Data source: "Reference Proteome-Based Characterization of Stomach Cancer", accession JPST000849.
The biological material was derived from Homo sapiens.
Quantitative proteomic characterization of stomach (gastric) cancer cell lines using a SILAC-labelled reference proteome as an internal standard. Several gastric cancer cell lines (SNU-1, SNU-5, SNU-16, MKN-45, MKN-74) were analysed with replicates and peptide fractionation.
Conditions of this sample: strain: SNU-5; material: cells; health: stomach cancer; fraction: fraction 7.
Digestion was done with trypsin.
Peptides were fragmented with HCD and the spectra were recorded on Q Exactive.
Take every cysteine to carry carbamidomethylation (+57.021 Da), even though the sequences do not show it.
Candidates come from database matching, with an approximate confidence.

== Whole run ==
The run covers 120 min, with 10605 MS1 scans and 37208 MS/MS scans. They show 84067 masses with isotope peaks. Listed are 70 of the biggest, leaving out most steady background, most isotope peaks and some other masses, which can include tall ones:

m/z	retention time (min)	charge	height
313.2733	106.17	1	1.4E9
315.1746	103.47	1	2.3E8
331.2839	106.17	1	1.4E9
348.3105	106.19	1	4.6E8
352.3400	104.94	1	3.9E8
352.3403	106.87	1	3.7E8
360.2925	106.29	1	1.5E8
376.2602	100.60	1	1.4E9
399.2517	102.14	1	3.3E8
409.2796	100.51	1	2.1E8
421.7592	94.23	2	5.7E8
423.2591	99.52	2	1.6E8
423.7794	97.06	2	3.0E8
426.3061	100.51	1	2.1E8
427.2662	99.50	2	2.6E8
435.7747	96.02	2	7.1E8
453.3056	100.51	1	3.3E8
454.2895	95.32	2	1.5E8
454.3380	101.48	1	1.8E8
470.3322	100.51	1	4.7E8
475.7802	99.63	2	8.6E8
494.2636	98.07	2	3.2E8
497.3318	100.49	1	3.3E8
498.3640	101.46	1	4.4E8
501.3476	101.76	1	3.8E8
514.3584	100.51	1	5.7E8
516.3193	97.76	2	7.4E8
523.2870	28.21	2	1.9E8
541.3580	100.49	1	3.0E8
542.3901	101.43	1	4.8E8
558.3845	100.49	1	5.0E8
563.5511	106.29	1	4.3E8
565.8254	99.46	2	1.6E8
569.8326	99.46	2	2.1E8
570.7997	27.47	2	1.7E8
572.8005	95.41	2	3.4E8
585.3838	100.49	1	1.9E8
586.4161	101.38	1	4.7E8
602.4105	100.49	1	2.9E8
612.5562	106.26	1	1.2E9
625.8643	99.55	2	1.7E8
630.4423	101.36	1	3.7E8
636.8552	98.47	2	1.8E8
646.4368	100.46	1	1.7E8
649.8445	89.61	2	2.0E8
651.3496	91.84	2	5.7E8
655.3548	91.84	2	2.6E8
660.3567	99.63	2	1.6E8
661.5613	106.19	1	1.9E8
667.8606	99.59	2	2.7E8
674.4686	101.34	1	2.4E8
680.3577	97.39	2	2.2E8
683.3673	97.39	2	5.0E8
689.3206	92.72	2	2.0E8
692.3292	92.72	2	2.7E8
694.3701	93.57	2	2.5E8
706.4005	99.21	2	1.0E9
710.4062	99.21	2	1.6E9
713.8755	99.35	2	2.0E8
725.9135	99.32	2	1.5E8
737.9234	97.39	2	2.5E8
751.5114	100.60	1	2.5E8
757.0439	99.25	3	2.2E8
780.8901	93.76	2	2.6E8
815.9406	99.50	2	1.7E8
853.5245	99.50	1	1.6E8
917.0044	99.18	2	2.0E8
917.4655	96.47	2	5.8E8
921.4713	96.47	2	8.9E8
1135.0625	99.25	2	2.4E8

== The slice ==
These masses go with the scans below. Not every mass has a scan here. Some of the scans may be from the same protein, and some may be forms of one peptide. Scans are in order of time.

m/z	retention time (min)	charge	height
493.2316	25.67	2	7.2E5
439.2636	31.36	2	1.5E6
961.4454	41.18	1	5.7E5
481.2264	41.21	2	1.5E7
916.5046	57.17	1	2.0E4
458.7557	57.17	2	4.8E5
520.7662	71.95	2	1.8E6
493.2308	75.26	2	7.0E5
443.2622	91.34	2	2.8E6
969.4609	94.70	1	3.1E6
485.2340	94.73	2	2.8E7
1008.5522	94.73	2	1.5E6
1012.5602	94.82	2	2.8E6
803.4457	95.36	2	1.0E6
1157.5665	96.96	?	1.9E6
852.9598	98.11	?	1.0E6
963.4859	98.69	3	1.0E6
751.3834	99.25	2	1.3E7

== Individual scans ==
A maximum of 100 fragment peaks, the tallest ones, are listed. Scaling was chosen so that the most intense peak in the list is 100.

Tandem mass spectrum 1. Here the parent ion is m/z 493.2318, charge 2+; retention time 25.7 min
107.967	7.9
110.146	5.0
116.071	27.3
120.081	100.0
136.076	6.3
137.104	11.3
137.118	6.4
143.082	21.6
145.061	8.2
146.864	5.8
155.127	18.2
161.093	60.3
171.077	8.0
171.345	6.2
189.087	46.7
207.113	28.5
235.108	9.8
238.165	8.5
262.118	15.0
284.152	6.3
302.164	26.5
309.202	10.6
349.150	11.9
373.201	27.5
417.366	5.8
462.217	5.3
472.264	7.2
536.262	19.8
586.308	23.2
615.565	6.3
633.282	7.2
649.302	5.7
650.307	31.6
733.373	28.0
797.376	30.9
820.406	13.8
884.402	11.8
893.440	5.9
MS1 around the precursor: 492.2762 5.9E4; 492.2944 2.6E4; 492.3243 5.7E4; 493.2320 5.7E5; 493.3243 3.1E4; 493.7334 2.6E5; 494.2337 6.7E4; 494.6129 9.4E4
Peak labels: [(155.13, "y1"), (302.16, "y2"), (373.20, "y3"), (536.26, "y4"), (650.31, "y5"), (797.38, "y6"), (884.40, "y7"), (189.09, "b2"), (137.12, "y1-H2O"), (238.17, "y2-CH4SO"), (284.15, "y2-H2O"), (309.20, "y3-CH4SO"), (472.26, "y4-CH4SO"), (586.31, "y5-CH4SO"), (633.28, "y5-NH3"), (733.37, "y6-CH4SO"), (820.41, "y7-CH4SO"), (171.08, "b2-H2O"), (161.09, "a2"), (207.11, "internal SF-CO"), (235.11, "internal SF"), (262.12, "internal FN"), (349.15, "internal SFN"), (120.08, "immonium F"), (136.08, "immonium Y")]
Top hit: TSFNYAM[+15.9949]K[+8.0142] - confident, 99%
Protein: NAD(P)H dehydrogenase [quinone] 1 (NQO1, P15559)

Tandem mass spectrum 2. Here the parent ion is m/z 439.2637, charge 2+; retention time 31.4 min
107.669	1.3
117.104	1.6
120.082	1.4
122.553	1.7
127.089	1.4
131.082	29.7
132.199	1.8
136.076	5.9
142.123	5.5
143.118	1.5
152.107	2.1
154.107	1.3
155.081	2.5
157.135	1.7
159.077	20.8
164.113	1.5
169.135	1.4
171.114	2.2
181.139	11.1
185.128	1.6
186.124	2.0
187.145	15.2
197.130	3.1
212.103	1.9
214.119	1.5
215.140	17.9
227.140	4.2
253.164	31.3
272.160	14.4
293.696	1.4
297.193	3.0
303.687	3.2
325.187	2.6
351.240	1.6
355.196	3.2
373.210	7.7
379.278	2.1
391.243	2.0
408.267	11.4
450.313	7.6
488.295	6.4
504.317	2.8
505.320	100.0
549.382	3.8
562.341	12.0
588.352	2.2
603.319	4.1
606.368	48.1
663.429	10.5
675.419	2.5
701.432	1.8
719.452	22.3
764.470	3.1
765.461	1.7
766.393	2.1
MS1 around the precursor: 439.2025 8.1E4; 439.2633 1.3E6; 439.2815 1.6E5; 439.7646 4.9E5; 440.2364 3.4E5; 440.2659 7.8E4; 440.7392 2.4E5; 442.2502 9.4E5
Peak labels: [(181.14, "y1"), (408.27, "y4"), (505.32, "y5"), (253.16, "y5++"), (606.37, "y6"), (303.69, "y6++"), (719.45, "y7"), (159.08, "b2"), (272.16, "b3"), (373.21, "b4"), (164.11, "y1-NH3"), (391.24, "y4-NH3"), (488.30, "y5-NH3"), (588.35, "y6-H2O"), (355.20, "b4-H2O"), (131.08, "a2"), (143.12, "internal GL-CO"), (155.08, "internal PG"), (157.14, "internal AI-CO"), (171.11, "internal GL"), (185.13, "internal AI"), (187.15, "internal IT-CO"), (197.13, "internal IT-H2O"), (212.10, "internal PGG"), (215.14, "internal IT"), (325.19, "internal PGGL")]
Top hit: SAITPGGLR[+6.0201] - confident, 99%
Protein: Serine hydroxymethyltransferase, mitochondrial (SHMT2, P34897)

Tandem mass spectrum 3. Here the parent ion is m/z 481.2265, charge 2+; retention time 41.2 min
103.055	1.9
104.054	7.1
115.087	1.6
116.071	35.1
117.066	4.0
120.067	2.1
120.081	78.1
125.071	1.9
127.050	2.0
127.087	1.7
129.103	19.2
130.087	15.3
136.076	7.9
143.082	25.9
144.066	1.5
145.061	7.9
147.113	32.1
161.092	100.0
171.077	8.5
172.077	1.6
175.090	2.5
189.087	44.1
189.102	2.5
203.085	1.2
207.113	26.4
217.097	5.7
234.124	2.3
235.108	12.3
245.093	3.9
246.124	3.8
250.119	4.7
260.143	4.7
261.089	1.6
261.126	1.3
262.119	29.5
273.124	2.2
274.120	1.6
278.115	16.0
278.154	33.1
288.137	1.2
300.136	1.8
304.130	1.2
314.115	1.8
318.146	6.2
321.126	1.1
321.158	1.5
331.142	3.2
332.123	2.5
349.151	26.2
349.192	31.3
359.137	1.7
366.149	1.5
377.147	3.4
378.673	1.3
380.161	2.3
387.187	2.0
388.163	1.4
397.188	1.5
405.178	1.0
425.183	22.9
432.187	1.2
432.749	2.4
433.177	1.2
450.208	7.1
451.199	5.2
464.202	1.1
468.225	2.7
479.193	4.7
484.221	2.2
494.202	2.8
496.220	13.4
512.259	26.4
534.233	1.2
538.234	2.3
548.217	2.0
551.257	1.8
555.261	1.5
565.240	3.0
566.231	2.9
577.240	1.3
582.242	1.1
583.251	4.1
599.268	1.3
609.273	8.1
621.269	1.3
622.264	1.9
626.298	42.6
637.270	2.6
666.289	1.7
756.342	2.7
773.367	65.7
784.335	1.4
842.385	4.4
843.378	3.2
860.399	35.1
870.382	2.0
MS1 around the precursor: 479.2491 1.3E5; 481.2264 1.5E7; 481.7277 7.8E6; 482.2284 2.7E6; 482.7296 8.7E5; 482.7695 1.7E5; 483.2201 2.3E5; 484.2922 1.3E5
Compared with scan 1, the neutral mass is about 24.01 Da lighter. Recurring here: that scan's b2. Moved by the same mass: scan 1's y2 to 278.15, y3 to 349.19, y4 to 512.26, y5 to 626.30, y6 to 773.37.
Peak labels: [(147.11, "y1"), (278.15, "y2"), (349.19, "y3"), (512.26, "y4"), (626.30, "y5"), (773.37, "y6"), (387.19, "y6++"), (860.40, "y7"), (189.09, "b2"), (129.10, "y1-H2O"), (130.09, "y1-NH3"), (260.14, "y2-H2O"), (261.13, "y2-NH3"), (609.27, "y5-NH3"), (756.34, "y6-NH3"), (378.67, "y6-NH3++"), (842.39, "y7-H2O"), (843.38, "y7-NH3"), (171.08, "b2-H2O"), (318.15, "b3-H2O"), (432.19, "b4-H2O"), (433.18, "b4-NH3"), (666.29, "b6-H2O"), (161.09, "a2"), (175.09, "internal AM-CO"), (203.09, "internal AM"), (207.11, "internal SF-CO"), (217.10, "internal SF-H2O"), (234.12, "internal FN-CO"), (235.11, "internal SF"), (250.12, "internal NY-CO"), (262.12, "internal FN"), (278.12, "internal NY"), (331.14, "internal SFN-H2O"), (349.15, "internal SFN"), (366.15, "internal YAM"), (425.18, "internal FNY"), (496.22, "internal FNYA"), (104.05, "immonium M"), (120.08, "immonium F"), (136.08, "immonium Y")]
Top hit: TSFNYAMK - confident, 99%
Protein: NAD(P)H dehydrogenase [quinone] 1 (NQO1, P15559)

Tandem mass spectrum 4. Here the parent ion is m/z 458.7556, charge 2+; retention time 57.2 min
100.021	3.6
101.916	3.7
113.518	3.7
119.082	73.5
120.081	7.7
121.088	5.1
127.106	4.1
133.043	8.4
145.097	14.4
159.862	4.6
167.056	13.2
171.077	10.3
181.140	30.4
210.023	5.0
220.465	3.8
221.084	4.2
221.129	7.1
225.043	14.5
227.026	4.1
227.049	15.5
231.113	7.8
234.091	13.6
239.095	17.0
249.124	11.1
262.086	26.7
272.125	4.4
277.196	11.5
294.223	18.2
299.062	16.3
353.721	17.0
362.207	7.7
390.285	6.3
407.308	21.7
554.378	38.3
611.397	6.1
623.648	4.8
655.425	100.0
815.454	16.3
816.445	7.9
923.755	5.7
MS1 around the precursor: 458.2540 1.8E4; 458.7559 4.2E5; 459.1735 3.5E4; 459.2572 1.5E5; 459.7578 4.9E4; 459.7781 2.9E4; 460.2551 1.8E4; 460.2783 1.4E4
Peak labels: [(181.14, "y1"), (294.22, "y2"), (407.31, "y3"), (554.38, "y4"), (655.43, "y5"), (815.45, "y6"), (262.09, "b2"), (277.20, "y2-NH3"), (390.29, "y3-NH3"), (234.09, "a2"), (221.13, "internal TF-CO"), (231.11, "internal TF-H2O"), (249.12, "internal TF"), (362.21, "internal TFI"), (120.08, "immonium F"), (133.04, "immonium C(cam)")]
Top hit: TCTFILR[+6.0201] - confident, 99%
Protein: T-complex protein 1 subunit eta (CCT7, Q99832)

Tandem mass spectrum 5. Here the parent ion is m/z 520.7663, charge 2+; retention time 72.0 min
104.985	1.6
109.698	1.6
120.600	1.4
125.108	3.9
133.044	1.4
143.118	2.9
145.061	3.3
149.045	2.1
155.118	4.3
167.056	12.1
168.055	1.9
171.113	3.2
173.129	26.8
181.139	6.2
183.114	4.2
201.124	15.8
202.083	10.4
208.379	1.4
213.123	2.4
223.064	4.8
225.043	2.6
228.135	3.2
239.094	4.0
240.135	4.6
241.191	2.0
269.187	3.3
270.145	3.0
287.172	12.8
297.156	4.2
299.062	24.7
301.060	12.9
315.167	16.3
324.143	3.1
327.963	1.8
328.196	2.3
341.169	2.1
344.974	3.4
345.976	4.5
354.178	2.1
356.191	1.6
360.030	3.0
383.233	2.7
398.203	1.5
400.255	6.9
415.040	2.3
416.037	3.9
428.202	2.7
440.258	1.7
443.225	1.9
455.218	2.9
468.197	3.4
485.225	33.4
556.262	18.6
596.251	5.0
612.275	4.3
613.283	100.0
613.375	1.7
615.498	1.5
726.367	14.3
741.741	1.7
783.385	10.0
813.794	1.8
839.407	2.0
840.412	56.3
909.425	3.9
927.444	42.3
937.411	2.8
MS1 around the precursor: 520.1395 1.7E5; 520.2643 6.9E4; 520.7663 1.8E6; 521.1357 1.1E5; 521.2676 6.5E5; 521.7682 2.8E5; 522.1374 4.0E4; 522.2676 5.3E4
Peak labels: [(181.14, "y1"), (341.17, "y2"), (428.20, "y3"), (485.23, "y4"), (556.26, "y5"), (613.28, "y6"), (726.37, "y7"), (783.39, "y8"), (840.41, "y9"), (927.44, "y10"), (201.12, "b2"), (315.17, "b4"), (324.14, "y2-NH3"), (468.20, "y4-NH3"), (596.25, "y6-NH3"), (909.43, "y10-H2O"), (455.22, "y10-H2O++"), (183.11, "b2-H2O"), (240.14, "b3-H2O"), (297.16, "b4-H2O"), (173.13, "a2"), (287.17, "a4"), (143.12, "internal GL-CO"), (145.06, "internal SG"), (171.11, "internal GL"), (202.08, "internal SGG"), (228.14, "internal GGL"), (133.04, "immonium C(cam)")]
Top hit: LSGGLGAGSCR[+6.0201] - confident, 99%
Protein: Keratin, type I cytoskeletal 17 (KRT17, Q04695) (or a close relative), a common contaminant

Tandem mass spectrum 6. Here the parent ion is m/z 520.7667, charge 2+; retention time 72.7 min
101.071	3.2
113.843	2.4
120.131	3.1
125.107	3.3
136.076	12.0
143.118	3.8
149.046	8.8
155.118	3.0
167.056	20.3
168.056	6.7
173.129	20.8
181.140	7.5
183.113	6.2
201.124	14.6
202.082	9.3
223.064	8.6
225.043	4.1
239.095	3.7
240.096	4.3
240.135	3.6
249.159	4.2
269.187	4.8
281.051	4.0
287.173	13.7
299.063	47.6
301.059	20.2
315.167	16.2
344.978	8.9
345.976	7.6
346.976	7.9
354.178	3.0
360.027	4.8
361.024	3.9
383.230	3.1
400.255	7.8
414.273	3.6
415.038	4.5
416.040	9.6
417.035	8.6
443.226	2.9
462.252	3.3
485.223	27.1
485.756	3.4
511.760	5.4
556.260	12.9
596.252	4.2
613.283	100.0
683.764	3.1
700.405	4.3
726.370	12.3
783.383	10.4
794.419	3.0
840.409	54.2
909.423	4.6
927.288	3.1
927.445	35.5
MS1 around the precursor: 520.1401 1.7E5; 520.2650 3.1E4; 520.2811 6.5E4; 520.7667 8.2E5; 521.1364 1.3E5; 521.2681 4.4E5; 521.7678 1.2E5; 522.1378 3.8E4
Same precursor as scan 5. Recurring here: that scan's y1, y4, y5, y6, y7, y8, y9 and y10.
Peak labels: [(181.14, "y1"), (485.22, "y4"), (556.26, "y5"), (613.28, "y6"), (726.37, "y7"), (783.38, "y8"), (840.41, "y9"), (927.45, "y10"), (201.12, "b2"), (315.17, "b4"), (596.25, "y6-NH3"), (909.42, "y10-H2O"), (183.11, "b2-H2O"), (240.14, "b3-H2O"), (173.13, "a2"), (287.17, "a4"), (511.76, "p-H2O++"), (202.08, "internal SGG")]
Top hit: LSGGLGAGSCR[+6.0201] - confident, 99%
Protein: Keratin, type I cytoskeletal 17 (KRT17, Q04695) (or a close relative), a common contaminant

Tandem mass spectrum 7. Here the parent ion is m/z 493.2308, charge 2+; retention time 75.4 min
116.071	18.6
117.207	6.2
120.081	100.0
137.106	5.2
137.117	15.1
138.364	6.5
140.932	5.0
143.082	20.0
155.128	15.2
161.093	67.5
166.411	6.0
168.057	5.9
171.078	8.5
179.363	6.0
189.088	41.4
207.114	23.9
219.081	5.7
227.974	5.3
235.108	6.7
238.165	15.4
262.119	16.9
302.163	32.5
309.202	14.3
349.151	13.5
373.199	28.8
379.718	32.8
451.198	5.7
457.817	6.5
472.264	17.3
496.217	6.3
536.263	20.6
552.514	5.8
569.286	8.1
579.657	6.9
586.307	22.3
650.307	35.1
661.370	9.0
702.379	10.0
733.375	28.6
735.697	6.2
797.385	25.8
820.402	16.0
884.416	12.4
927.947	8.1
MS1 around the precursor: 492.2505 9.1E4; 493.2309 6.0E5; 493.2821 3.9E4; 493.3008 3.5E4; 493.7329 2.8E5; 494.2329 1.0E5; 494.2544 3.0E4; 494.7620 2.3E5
The same precursor as scan 1, but 50 min later. The peaks in common include scan 1's b2, y1, y2, y3, y4, y5, y6 and y7.
Peak labels: [(155.13, "y1"), (302.16, "y2"), (373.20, "y3"), (536.26, "y4"), (650.31, "y5"), (797.39, "y6"), (884.42, "y7"), (189.09, "b2"), (137.12, "y1-H2O"), (238.17, "y2-CH4SO"), (309.20, "y3-CH4SO"), (472.26, "y4-CH4SO"), (586.31, "y5-CH4SO"), (733.38, "y6-CH4SO"), (171.08, "b2-H2O"), (161.09, "a2"), (207.11, "internal SF-CO"), (219.08, "internal AM[+15.9949]"), (235.11, "internal SF"), (262.12, "internal FN"), (349.15, "internal SFN"), (496.22, "internal FNYA"), (120.08, "immonium F")]
Top hit: TSFNYAM[+15.9949]K[+8.0142] - confident, 99%
Protein: NAD(P)H dehydrogenase [quinone] 1 (NQO1, P15559)

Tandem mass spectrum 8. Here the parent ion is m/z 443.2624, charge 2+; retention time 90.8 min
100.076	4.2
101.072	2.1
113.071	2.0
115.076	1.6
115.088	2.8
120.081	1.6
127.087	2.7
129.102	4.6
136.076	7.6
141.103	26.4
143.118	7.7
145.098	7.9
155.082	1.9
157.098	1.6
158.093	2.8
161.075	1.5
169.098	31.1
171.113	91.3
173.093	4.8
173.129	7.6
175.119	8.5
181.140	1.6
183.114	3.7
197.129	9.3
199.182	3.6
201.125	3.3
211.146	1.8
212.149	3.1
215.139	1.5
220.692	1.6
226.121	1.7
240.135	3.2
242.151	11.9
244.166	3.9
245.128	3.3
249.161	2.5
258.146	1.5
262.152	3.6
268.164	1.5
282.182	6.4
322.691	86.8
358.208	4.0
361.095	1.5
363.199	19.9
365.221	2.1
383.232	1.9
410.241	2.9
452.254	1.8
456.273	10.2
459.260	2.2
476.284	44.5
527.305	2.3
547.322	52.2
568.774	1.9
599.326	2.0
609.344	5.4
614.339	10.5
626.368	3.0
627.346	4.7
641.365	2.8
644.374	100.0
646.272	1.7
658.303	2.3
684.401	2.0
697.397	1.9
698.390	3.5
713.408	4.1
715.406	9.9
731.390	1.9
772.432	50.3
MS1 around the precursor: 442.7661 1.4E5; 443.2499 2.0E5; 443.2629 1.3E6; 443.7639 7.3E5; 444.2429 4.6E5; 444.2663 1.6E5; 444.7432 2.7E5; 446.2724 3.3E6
Peak labels: [(175.12, "y1"), (262.15, "y2"), (363.20, "y3"), (476.28, "y4"), (547.32, "y5"), (644.37, "y6"), (322.69, "y6++"), (715.41, "y7"), (358.21, "y7++"), (772.43, "y8"), (171.11, "b2"), (242.15, "b3"), (410.24, "b5"), (158.09, "y1-NH3"), (245.13, "y2-NH3"), (459.26, "y4-NH3"), (626.37, "y6-H2O"), (627.35, "y6-NH3"), (697.40, "y7-H2O"), (698.39, "y7-NH3"), (143.12, "a2"), (141.10, "internal AP-CO"), (169.10, "internal AP"), (197.13, "internal LT-H2O"), (215.14, "internal LT"), (226.12, "internal GAP"), (240.14, "internal APA"), (282.18, "internal PAL"), (383.23, "internal PALT")]
Top hit: LGAPALTSR - confident, 99%
Protein: Serine hydroxymethyltransferase, mitochondrial (SHMT2, P34897)

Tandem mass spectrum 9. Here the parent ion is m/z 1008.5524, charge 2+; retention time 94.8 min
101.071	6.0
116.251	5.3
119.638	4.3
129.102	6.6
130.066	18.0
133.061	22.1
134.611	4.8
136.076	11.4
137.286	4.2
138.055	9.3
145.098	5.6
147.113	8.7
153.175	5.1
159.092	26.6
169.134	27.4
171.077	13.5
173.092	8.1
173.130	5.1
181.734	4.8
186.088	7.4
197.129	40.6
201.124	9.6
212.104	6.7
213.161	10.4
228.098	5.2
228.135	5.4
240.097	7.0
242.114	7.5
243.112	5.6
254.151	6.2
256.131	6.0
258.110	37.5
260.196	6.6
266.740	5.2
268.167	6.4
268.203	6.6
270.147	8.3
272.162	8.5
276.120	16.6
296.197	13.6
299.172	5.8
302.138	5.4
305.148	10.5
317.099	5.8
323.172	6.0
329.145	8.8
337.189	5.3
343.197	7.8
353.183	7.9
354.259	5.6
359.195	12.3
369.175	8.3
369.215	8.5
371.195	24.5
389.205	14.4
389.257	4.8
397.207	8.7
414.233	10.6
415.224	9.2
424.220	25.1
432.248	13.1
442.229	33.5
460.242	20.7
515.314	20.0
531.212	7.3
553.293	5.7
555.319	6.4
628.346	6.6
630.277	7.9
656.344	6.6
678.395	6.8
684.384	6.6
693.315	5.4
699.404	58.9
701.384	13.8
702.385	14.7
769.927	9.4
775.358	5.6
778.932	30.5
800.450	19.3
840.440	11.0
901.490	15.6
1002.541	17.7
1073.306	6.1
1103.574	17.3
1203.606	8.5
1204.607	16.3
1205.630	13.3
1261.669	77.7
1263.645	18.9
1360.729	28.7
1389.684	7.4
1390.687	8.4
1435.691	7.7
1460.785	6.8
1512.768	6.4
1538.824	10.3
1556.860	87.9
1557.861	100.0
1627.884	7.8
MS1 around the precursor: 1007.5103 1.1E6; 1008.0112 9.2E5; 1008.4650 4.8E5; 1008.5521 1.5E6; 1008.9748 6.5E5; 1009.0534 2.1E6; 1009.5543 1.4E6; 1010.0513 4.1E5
Peak labels: [(147.11, "y1"), (260.20, "y2"), (515.31, "y5"), (699.40, "y7"), (800.45, "y8"), (901.49, "y9"), (1002.54, "y10"), (1103.57, "y11"), (1261.67, "y13"), (1360.73, "y14"), (1556.86, "y16"), (778.93, "y16++"), (1627.88, "y17"), (276.12, "b3"), (389.21, "b4"), (460.24, "b5"), (129.10, "y1-H2O"), (1538.82, "y16-H2O"), (769.93, "y16-H2O++"), (171.08, "b2-H2O"), (258.11, "b3-H2O"), (371.20, "b4-H2O"), (442.23, "b5-H2O"), (432.25, "a5"), (169.13, "internal PV-CO"), (173.13, "internal SL-CO"), (197.13, "internal PV"), (201.12, "internal SL"), (254.15, "internal SLA-H2O"), (256.13, "internal PSA"), (268.17, "internal APV"), (272.16, "internal SLA"), (296.20, "internal PVV"), (359.20, "internal SSLA"), (369.18, "internal PSPS"), (369.22, "internal SLAP"), (1557.86, "y16 13C")]
Top hit: TSSLAPVVGTTTTTPSPSAIK - confident, 99%
Protein: Proline-rich protein PRCC (PRCC, Q92733)

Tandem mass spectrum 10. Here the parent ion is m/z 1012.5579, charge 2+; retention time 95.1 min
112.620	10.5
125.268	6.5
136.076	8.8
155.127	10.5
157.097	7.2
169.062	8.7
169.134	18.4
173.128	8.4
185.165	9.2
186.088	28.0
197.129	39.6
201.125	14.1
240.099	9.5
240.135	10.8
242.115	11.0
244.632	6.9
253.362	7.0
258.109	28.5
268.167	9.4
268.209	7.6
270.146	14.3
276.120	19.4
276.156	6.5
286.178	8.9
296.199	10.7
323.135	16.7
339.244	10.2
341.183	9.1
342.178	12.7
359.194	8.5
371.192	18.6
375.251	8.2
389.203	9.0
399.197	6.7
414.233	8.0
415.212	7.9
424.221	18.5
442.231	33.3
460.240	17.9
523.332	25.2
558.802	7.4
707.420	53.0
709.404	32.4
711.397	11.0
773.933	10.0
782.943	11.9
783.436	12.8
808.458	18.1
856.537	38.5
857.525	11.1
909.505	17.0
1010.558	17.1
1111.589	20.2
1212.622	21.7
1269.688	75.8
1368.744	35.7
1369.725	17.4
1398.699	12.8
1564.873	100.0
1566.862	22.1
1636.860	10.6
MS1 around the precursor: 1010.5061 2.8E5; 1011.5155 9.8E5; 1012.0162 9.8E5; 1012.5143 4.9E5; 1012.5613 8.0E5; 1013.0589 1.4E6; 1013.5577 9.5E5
Compared with scan 9, this peptide measures about 8.01 Da heavier. The peaks in common include that scan's b3, b4 and b5. Shifted by that mass: that scan's y1 to 155.13, y2 to 268.21, y5 to 523.33, y7 to 707.42, y8 to 808.46.
Peak labels: [(155.13, "y1"), (268.21, "y2"), (339.24, "y3"), (523.33, "y5"), (707.42, "y7"), (808.46, "y8"), (909.51, "y9"), (1010.56, "y10"), (1111.59, "y11"), (1269.69, "y13"), (1368.74, "y14"), (1564.87, "y16"), (782.94, "y16++"), (276.12, "b3"), (389.20, "b4"), (460.24, "b5"), (773.93, "y16-H2O++"), (258.11, "b3-H2O"), (371.19, "b4-H2O"), (442.23, "b5-H2O"), (157.10, "internal VG"), (169.13, "internal PV-CO"), (173.13, "internal SL-CO"), (197.13, "internal PV"), (201.13, "internal SL"), (268.17, "internal APV"), (296.20, "internal PVV"), (359.19, "internal SSLA")]
Top hit: TSSLAPVVGTTTTTPSPSAIK[+8.0142] - confident, 99%
Protein: Proline-rich protein PRCC (PRCC, Q92733)

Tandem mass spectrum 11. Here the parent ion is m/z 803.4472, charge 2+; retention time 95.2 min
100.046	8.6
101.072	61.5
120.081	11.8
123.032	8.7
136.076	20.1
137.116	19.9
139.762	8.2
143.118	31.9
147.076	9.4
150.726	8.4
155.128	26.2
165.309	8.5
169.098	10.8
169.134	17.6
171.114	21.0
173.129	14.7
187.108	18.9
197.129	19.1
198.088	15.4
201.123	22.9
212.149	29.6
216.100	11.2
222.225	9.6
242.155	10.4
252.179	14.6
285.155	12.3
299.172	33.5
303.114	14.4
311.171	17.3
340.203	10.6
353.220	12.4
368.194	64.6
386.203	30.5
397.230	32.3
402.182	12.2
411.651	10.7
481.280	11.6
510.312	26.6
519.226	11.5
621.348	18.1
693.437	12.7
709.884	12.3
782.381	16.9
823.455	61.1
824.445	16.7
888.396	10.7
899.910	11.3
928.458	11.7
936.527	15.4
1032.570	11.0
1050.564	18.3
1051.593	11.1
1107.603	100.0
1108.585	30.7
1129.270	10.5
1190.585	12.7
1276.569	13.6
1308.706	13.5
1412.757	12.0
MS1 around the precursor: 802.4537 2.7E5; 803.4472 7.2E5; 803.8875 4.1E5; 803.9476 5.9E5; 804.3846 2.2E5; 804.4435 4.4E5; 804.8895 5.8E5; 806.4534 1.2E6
Peak labels: [(155.13, "y1"), (212.15, "y2"), (340.20, "y3"), (397.23, "y4"), (510.31, "y5"), (823.46, "y8"), (936.53, "y9"), (1107.60, "y11"), (171.11, "b2"), (299.17, "b3"), (386.20, "b4"), (137.12, "y1-H2O"), (621.35, "y6-NH3"), (709.88, "y14-NH3++"), (368.19, "b4-H2O"), (481.28, "b5-H2O"), (143.12, "a2"), (173.13, "internal SI-CO"), (198.09, "internal QS-H2O"), (201.12, "internal SI"), (216.10, "internal QS"), (285.16, "internal IGN"), (101.07, "immonium Q")]
Top hit: AVQSIGNLGQQLGQGK[+8.0142] - confident, 99%
Protein: RasGAP-activating-like protein 1 (RASAL1, O95294)

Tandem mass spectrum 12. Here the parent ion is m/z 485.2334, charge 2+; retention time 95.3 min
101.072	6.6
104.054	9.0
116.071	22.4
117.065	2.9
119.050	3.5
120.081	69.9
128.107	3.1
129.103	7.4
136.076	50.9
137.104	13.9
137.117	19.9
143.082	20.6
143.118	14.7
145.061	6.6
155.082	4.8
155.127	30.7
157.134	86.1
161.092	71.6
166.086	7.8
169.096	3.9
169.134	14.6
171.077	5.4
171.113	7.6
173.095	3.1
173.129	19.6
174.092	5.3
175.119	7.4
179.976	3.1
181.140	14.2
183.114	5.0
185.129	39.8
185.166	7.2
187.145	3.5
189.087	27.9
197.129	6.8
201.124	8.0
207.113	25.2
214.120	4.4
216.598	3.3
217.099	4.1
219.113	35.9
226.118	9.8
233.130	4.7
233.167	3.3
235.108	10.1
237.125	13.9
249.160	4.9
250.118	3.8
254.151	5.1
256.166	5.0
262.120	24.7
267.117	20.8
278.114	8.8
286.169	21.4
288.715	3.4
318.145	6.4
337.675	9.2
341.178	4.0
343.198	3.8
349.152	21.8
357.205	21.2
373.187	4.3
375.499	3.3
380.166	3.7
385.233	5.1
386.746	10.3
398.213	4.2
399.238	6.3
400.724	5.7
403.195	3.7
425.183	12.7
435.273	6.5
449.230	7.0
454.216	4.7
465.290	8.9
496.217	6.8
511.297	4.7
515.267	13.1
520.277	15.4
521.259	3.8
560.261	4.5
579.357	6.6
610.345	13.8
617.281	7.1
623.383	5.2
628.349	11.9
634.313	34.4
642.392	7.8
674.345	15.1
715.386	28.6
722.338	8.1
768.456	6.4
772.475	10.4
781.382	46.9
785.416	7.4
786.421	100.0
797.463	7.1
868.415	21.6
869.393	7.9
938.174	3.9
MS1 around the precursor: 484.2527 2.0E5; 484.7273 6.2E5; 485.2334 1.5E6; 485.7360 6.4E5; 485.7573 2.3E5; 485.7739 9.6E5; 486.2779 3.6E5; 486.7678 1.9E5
Compared with scan 3, the neutral mass is about 8.01 Da heavier. The peaks in common include that scan's b2. Moved by the same mass: that scan's y1 to 155.13, y2 to 286.17, y3 to 357.21, y5 to 634.31, y6 to 781.38.
Peak labels: [(155.13, "y1"), (286.17, "y2"), (357.21, "y3"), (634.31, "y5"), (781.38, "y6"), (868.42, "y7"), (189.09, "b2"), (137.12, "y1-H2O"), (617.28, "y5-NH3"), (171.08, "b2-H2O"), (318.15, "b3-H2O"), (161.09, "a2"), (349.15, "internal SFN"), (425.18, "internal FNY"), (496.22, "internal FNYA"), (104.05, "immonium M"), (120.08, "immonium F"), (136.08, "immonium Y")]
Top hit: TSFNYAMK[+8.0142] - confident, 99%
Protein: NAD(P)H dehydrogenase [quinone] 1 (NQO1, P15559)

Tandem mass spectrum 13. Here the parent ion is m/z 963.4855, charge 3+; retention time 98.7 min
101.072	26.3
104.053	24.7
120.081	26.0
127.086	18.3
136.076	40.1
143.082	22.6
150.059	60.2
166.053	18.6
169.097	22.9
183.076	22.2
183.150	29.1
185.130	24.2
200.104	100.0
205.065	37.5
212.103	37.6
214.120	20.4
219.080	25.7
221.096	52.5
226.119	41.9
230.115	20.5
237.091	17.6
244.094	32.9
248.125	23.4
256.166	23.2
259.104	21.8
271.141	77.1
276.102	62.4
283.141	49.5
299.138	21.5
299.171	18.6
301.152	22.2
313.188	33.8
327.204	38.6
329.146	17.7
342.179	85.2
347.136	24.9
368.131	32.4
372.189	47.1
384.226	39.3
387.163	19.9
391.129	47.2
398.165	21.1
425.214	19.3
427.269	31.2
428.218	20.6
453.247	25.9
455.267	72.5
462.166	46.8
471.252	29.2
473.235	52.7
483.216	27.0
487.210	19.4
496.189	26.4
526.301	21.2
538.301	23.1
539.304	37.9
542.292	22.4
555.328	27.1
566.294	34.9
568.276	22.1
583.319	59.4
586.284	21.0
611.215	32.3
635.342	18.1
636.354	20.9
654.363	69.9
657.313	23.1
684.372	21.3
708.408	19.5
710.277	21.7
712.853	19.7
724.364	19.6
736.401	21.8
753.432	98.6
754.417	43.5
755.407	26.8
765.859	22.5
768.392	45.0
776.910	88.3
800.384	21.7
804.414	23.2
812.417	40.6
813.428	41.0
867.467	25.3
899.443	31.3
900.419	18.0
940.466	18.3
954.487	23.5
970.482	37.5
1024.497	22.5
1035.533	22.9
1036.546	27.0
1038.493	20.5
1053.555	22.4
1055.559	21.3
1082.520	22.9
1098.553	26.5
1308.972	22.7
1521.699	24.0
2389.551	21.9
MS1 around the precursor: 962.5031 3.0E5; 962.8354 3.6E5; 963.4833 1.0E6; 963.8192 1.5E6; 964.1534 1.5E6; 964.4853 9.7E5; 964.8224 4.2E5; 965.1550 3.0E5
Peak labels: [(150.06, "y1"), (221.10, "y2"), (368.13, "y3"), (496.19, "y5"), (611.22, "y6"), (710.28, "y7"), (200.10, "b2"), (271.14, "b3"), (342.18, "b4"), (455.27, "b5"), (583.32, "b6"), (654.36, "b7"), (753.43, "b8"), (867.47, "b9"), (954.49, "b10"), (1053.56, "b11"), (183.08, "b2-NH3"), (566.29, "b6-NH3"), (636.35, "b7-H2O"), (736.40, "b8-NH3"), (1036.55, "b11-NH3"), (427.27, "a5"), (555.33, "a6"), (212.10, "internal AAS-H2O"), (214.12, "internal AAA"), (230.12, "internal AAS"), (244.09, "internal DAG"), (256.17, "internal AAL"), (259.10, "internal SGN"), (276.10, "internal AGM[+15.9949]"), (283.14, "internal VNS-H2O"), (299.17, "internal QAV"), (301.15, "internal VNS"), (313.19, "internal ALQ"), (327.20, "internal ALAA"), (347.14, "internal AGM[+15.9949]A"), (372.19, "internal AVNS"), (384.23, "internal QAAL"), (387.16, "internal QSGN"), (391.13, "internal DAGM[+15.9949]"), (101.07, "immonium Q"), (104.05, "immonium M")]
Top hit: AQAALQAVNSVQSGNLALAASAAAVDAGM[+15.9949]AM - leaning, 75% / AQAALQAVNSVQSGNLALAASAAAVDAGMAM[+15.9949] - doubtful, 25%
Protein: Polypyrimidine tract-binding protein 1 (PTBP1, P26599)

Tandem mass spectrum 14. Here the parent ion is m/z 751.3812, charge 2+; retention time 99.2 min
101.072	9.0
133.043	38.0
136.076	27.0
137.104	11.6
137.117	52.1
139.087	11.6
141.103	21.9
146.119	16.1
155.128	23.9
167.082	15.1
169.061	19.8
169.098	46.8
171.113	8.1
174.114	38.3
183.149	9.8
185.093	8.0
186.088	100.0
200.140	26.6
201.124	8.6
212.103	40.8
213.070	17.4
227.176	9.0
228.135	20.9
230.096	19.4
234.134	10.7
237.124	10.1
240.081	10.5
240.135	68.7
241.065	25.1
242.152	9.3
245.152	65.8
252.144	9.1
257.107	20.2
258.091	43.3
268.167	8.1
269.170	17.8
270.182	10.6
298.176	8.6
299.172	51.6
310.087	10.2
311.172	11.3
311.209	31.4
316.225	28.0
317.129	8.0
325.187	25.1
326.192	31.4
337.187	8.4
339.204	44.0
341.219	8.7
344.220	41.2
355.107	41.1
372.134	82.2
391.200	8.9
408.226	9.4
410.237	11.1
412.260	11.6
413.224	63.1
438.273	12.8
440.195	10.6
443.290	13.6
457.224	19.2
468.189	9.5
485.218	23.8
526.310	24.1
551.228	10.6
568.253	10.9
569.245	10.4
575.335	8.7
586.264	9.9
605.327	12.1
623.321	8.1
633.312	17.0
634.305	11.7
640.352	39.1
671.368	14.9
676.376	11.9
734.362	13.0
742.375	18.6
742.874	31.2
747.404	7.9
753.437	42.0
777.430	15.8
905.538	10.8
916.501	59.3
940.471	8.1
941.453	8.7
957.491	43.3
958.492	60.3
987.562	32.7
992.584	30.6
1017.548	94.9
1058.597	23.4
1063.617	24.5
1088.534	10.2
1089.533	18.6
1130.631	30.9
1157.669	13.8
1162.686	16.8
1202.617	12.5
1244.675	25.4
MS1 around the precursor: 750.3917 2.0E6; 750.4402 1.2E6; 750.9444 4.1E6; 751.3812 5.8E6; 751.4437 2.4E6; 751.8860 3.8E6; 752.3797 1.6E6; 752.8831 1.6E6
Peak labels: [(155.13, "y1"), (269.17, "y2"), (326.19, "y3"), (413.22, "y4"), (526.31, "y5"), (640.35, "y6"), (753.44, "y7"), (916.50, "y8"), (1017.55, "y9"), (1130.63, "y10"), (1244.68, "y11"), (671.37, "y12++"), (258.09, "b2"), (372.13, "b3"), (485.22, "b4"), (586.26, "b5"), (1089.53, "b9"), (137.12, "y1-H2O"), (252.14, "y2-NH3"), (623.32, "y6-NH3"), (240.08, "b2-H2O"), (355.11, "b3-NH3"), (468.19, "b4-NH3"), (568.25, "b5-H2O"), (569.25, "b5-NH3"), (133.04, "a1"), (230.10, "a2"), (457.22, "a4"), (742.38, "p-H2O++"), (742.87, "p-NH3++"), (325.19, "internal PNL"), (341.22, "internal LNL"), (391.20, "internal YLN"), (136.08, "immonium Y")]
Top hit: CPNLTYLNLSGNK[+8.0142] - confident, 99%
Protein: Acidic leucine-rich nuclear phosphoprotein 32 family member E (ANP32E, Q9BTT0)

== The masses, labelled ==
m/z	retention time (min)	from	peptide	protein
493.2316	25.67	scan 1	TSFNYAM[+15.9949]K[+8.0142]	NQO1
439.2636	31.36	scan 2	SAITPGGLR[+6.0201]	SHMT2
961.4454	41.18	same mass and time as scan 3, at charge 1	TSFNYAMK	NQO1
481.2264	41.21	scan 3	TSFNYAMK	NQO1
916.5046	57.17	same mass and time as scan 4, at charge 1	TCTFILR[+6.0201]	CCT7
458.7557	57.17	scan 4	TCTFILR[+6.0201]	CCT7
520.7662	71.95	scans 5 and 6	LSGGLGAGSCR[+6.0201]	KRT17 (or a close relative), a contaminant
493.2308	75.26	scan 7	TSFNYAM[+15.9949]K[+8.0142]	NQO1
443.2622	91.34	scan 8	LGAPALTSR	SHMT2
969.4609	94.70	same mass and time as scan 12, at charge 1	TSFNYAMK[+8.0142]	NQO1
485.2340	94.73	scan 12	TSFNYAMK[+8.0142]	NQO1
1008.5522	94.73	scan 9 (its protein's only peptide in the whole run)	TSSLAPVVGTTTTTPSPSAIK	PRCC (rests on one peptide)
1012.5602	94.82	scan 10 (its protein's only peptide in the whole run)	TSSLAPVVGTTTTTPSPSAIK[+8.0142]	PRCC (rests on one peptide)
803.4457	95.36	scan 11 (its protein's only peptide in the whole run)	AVQSIGNLGQQLGQGK[+8.0142]	RASAL1 (rests on one peptide)
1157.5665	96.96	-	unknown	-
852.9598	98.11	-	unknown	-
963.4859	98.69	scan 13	AQAALQAVNSVQSGNLALAASAAAVDAGM[+15.9949]AM (site uncertain)	PTBP1
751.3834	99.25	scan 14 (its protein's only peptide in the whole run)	CPNLTYLNLSGNK[+8.0142]	ANP32E (rests on one peptide)

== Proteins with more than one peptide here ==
- Scans 2 and 8: 2 peptides of Serine hydroxymethyltransferase, mitochondrial (SHMT2, P34897). These scans cover residues 417-434 of its 504 residues.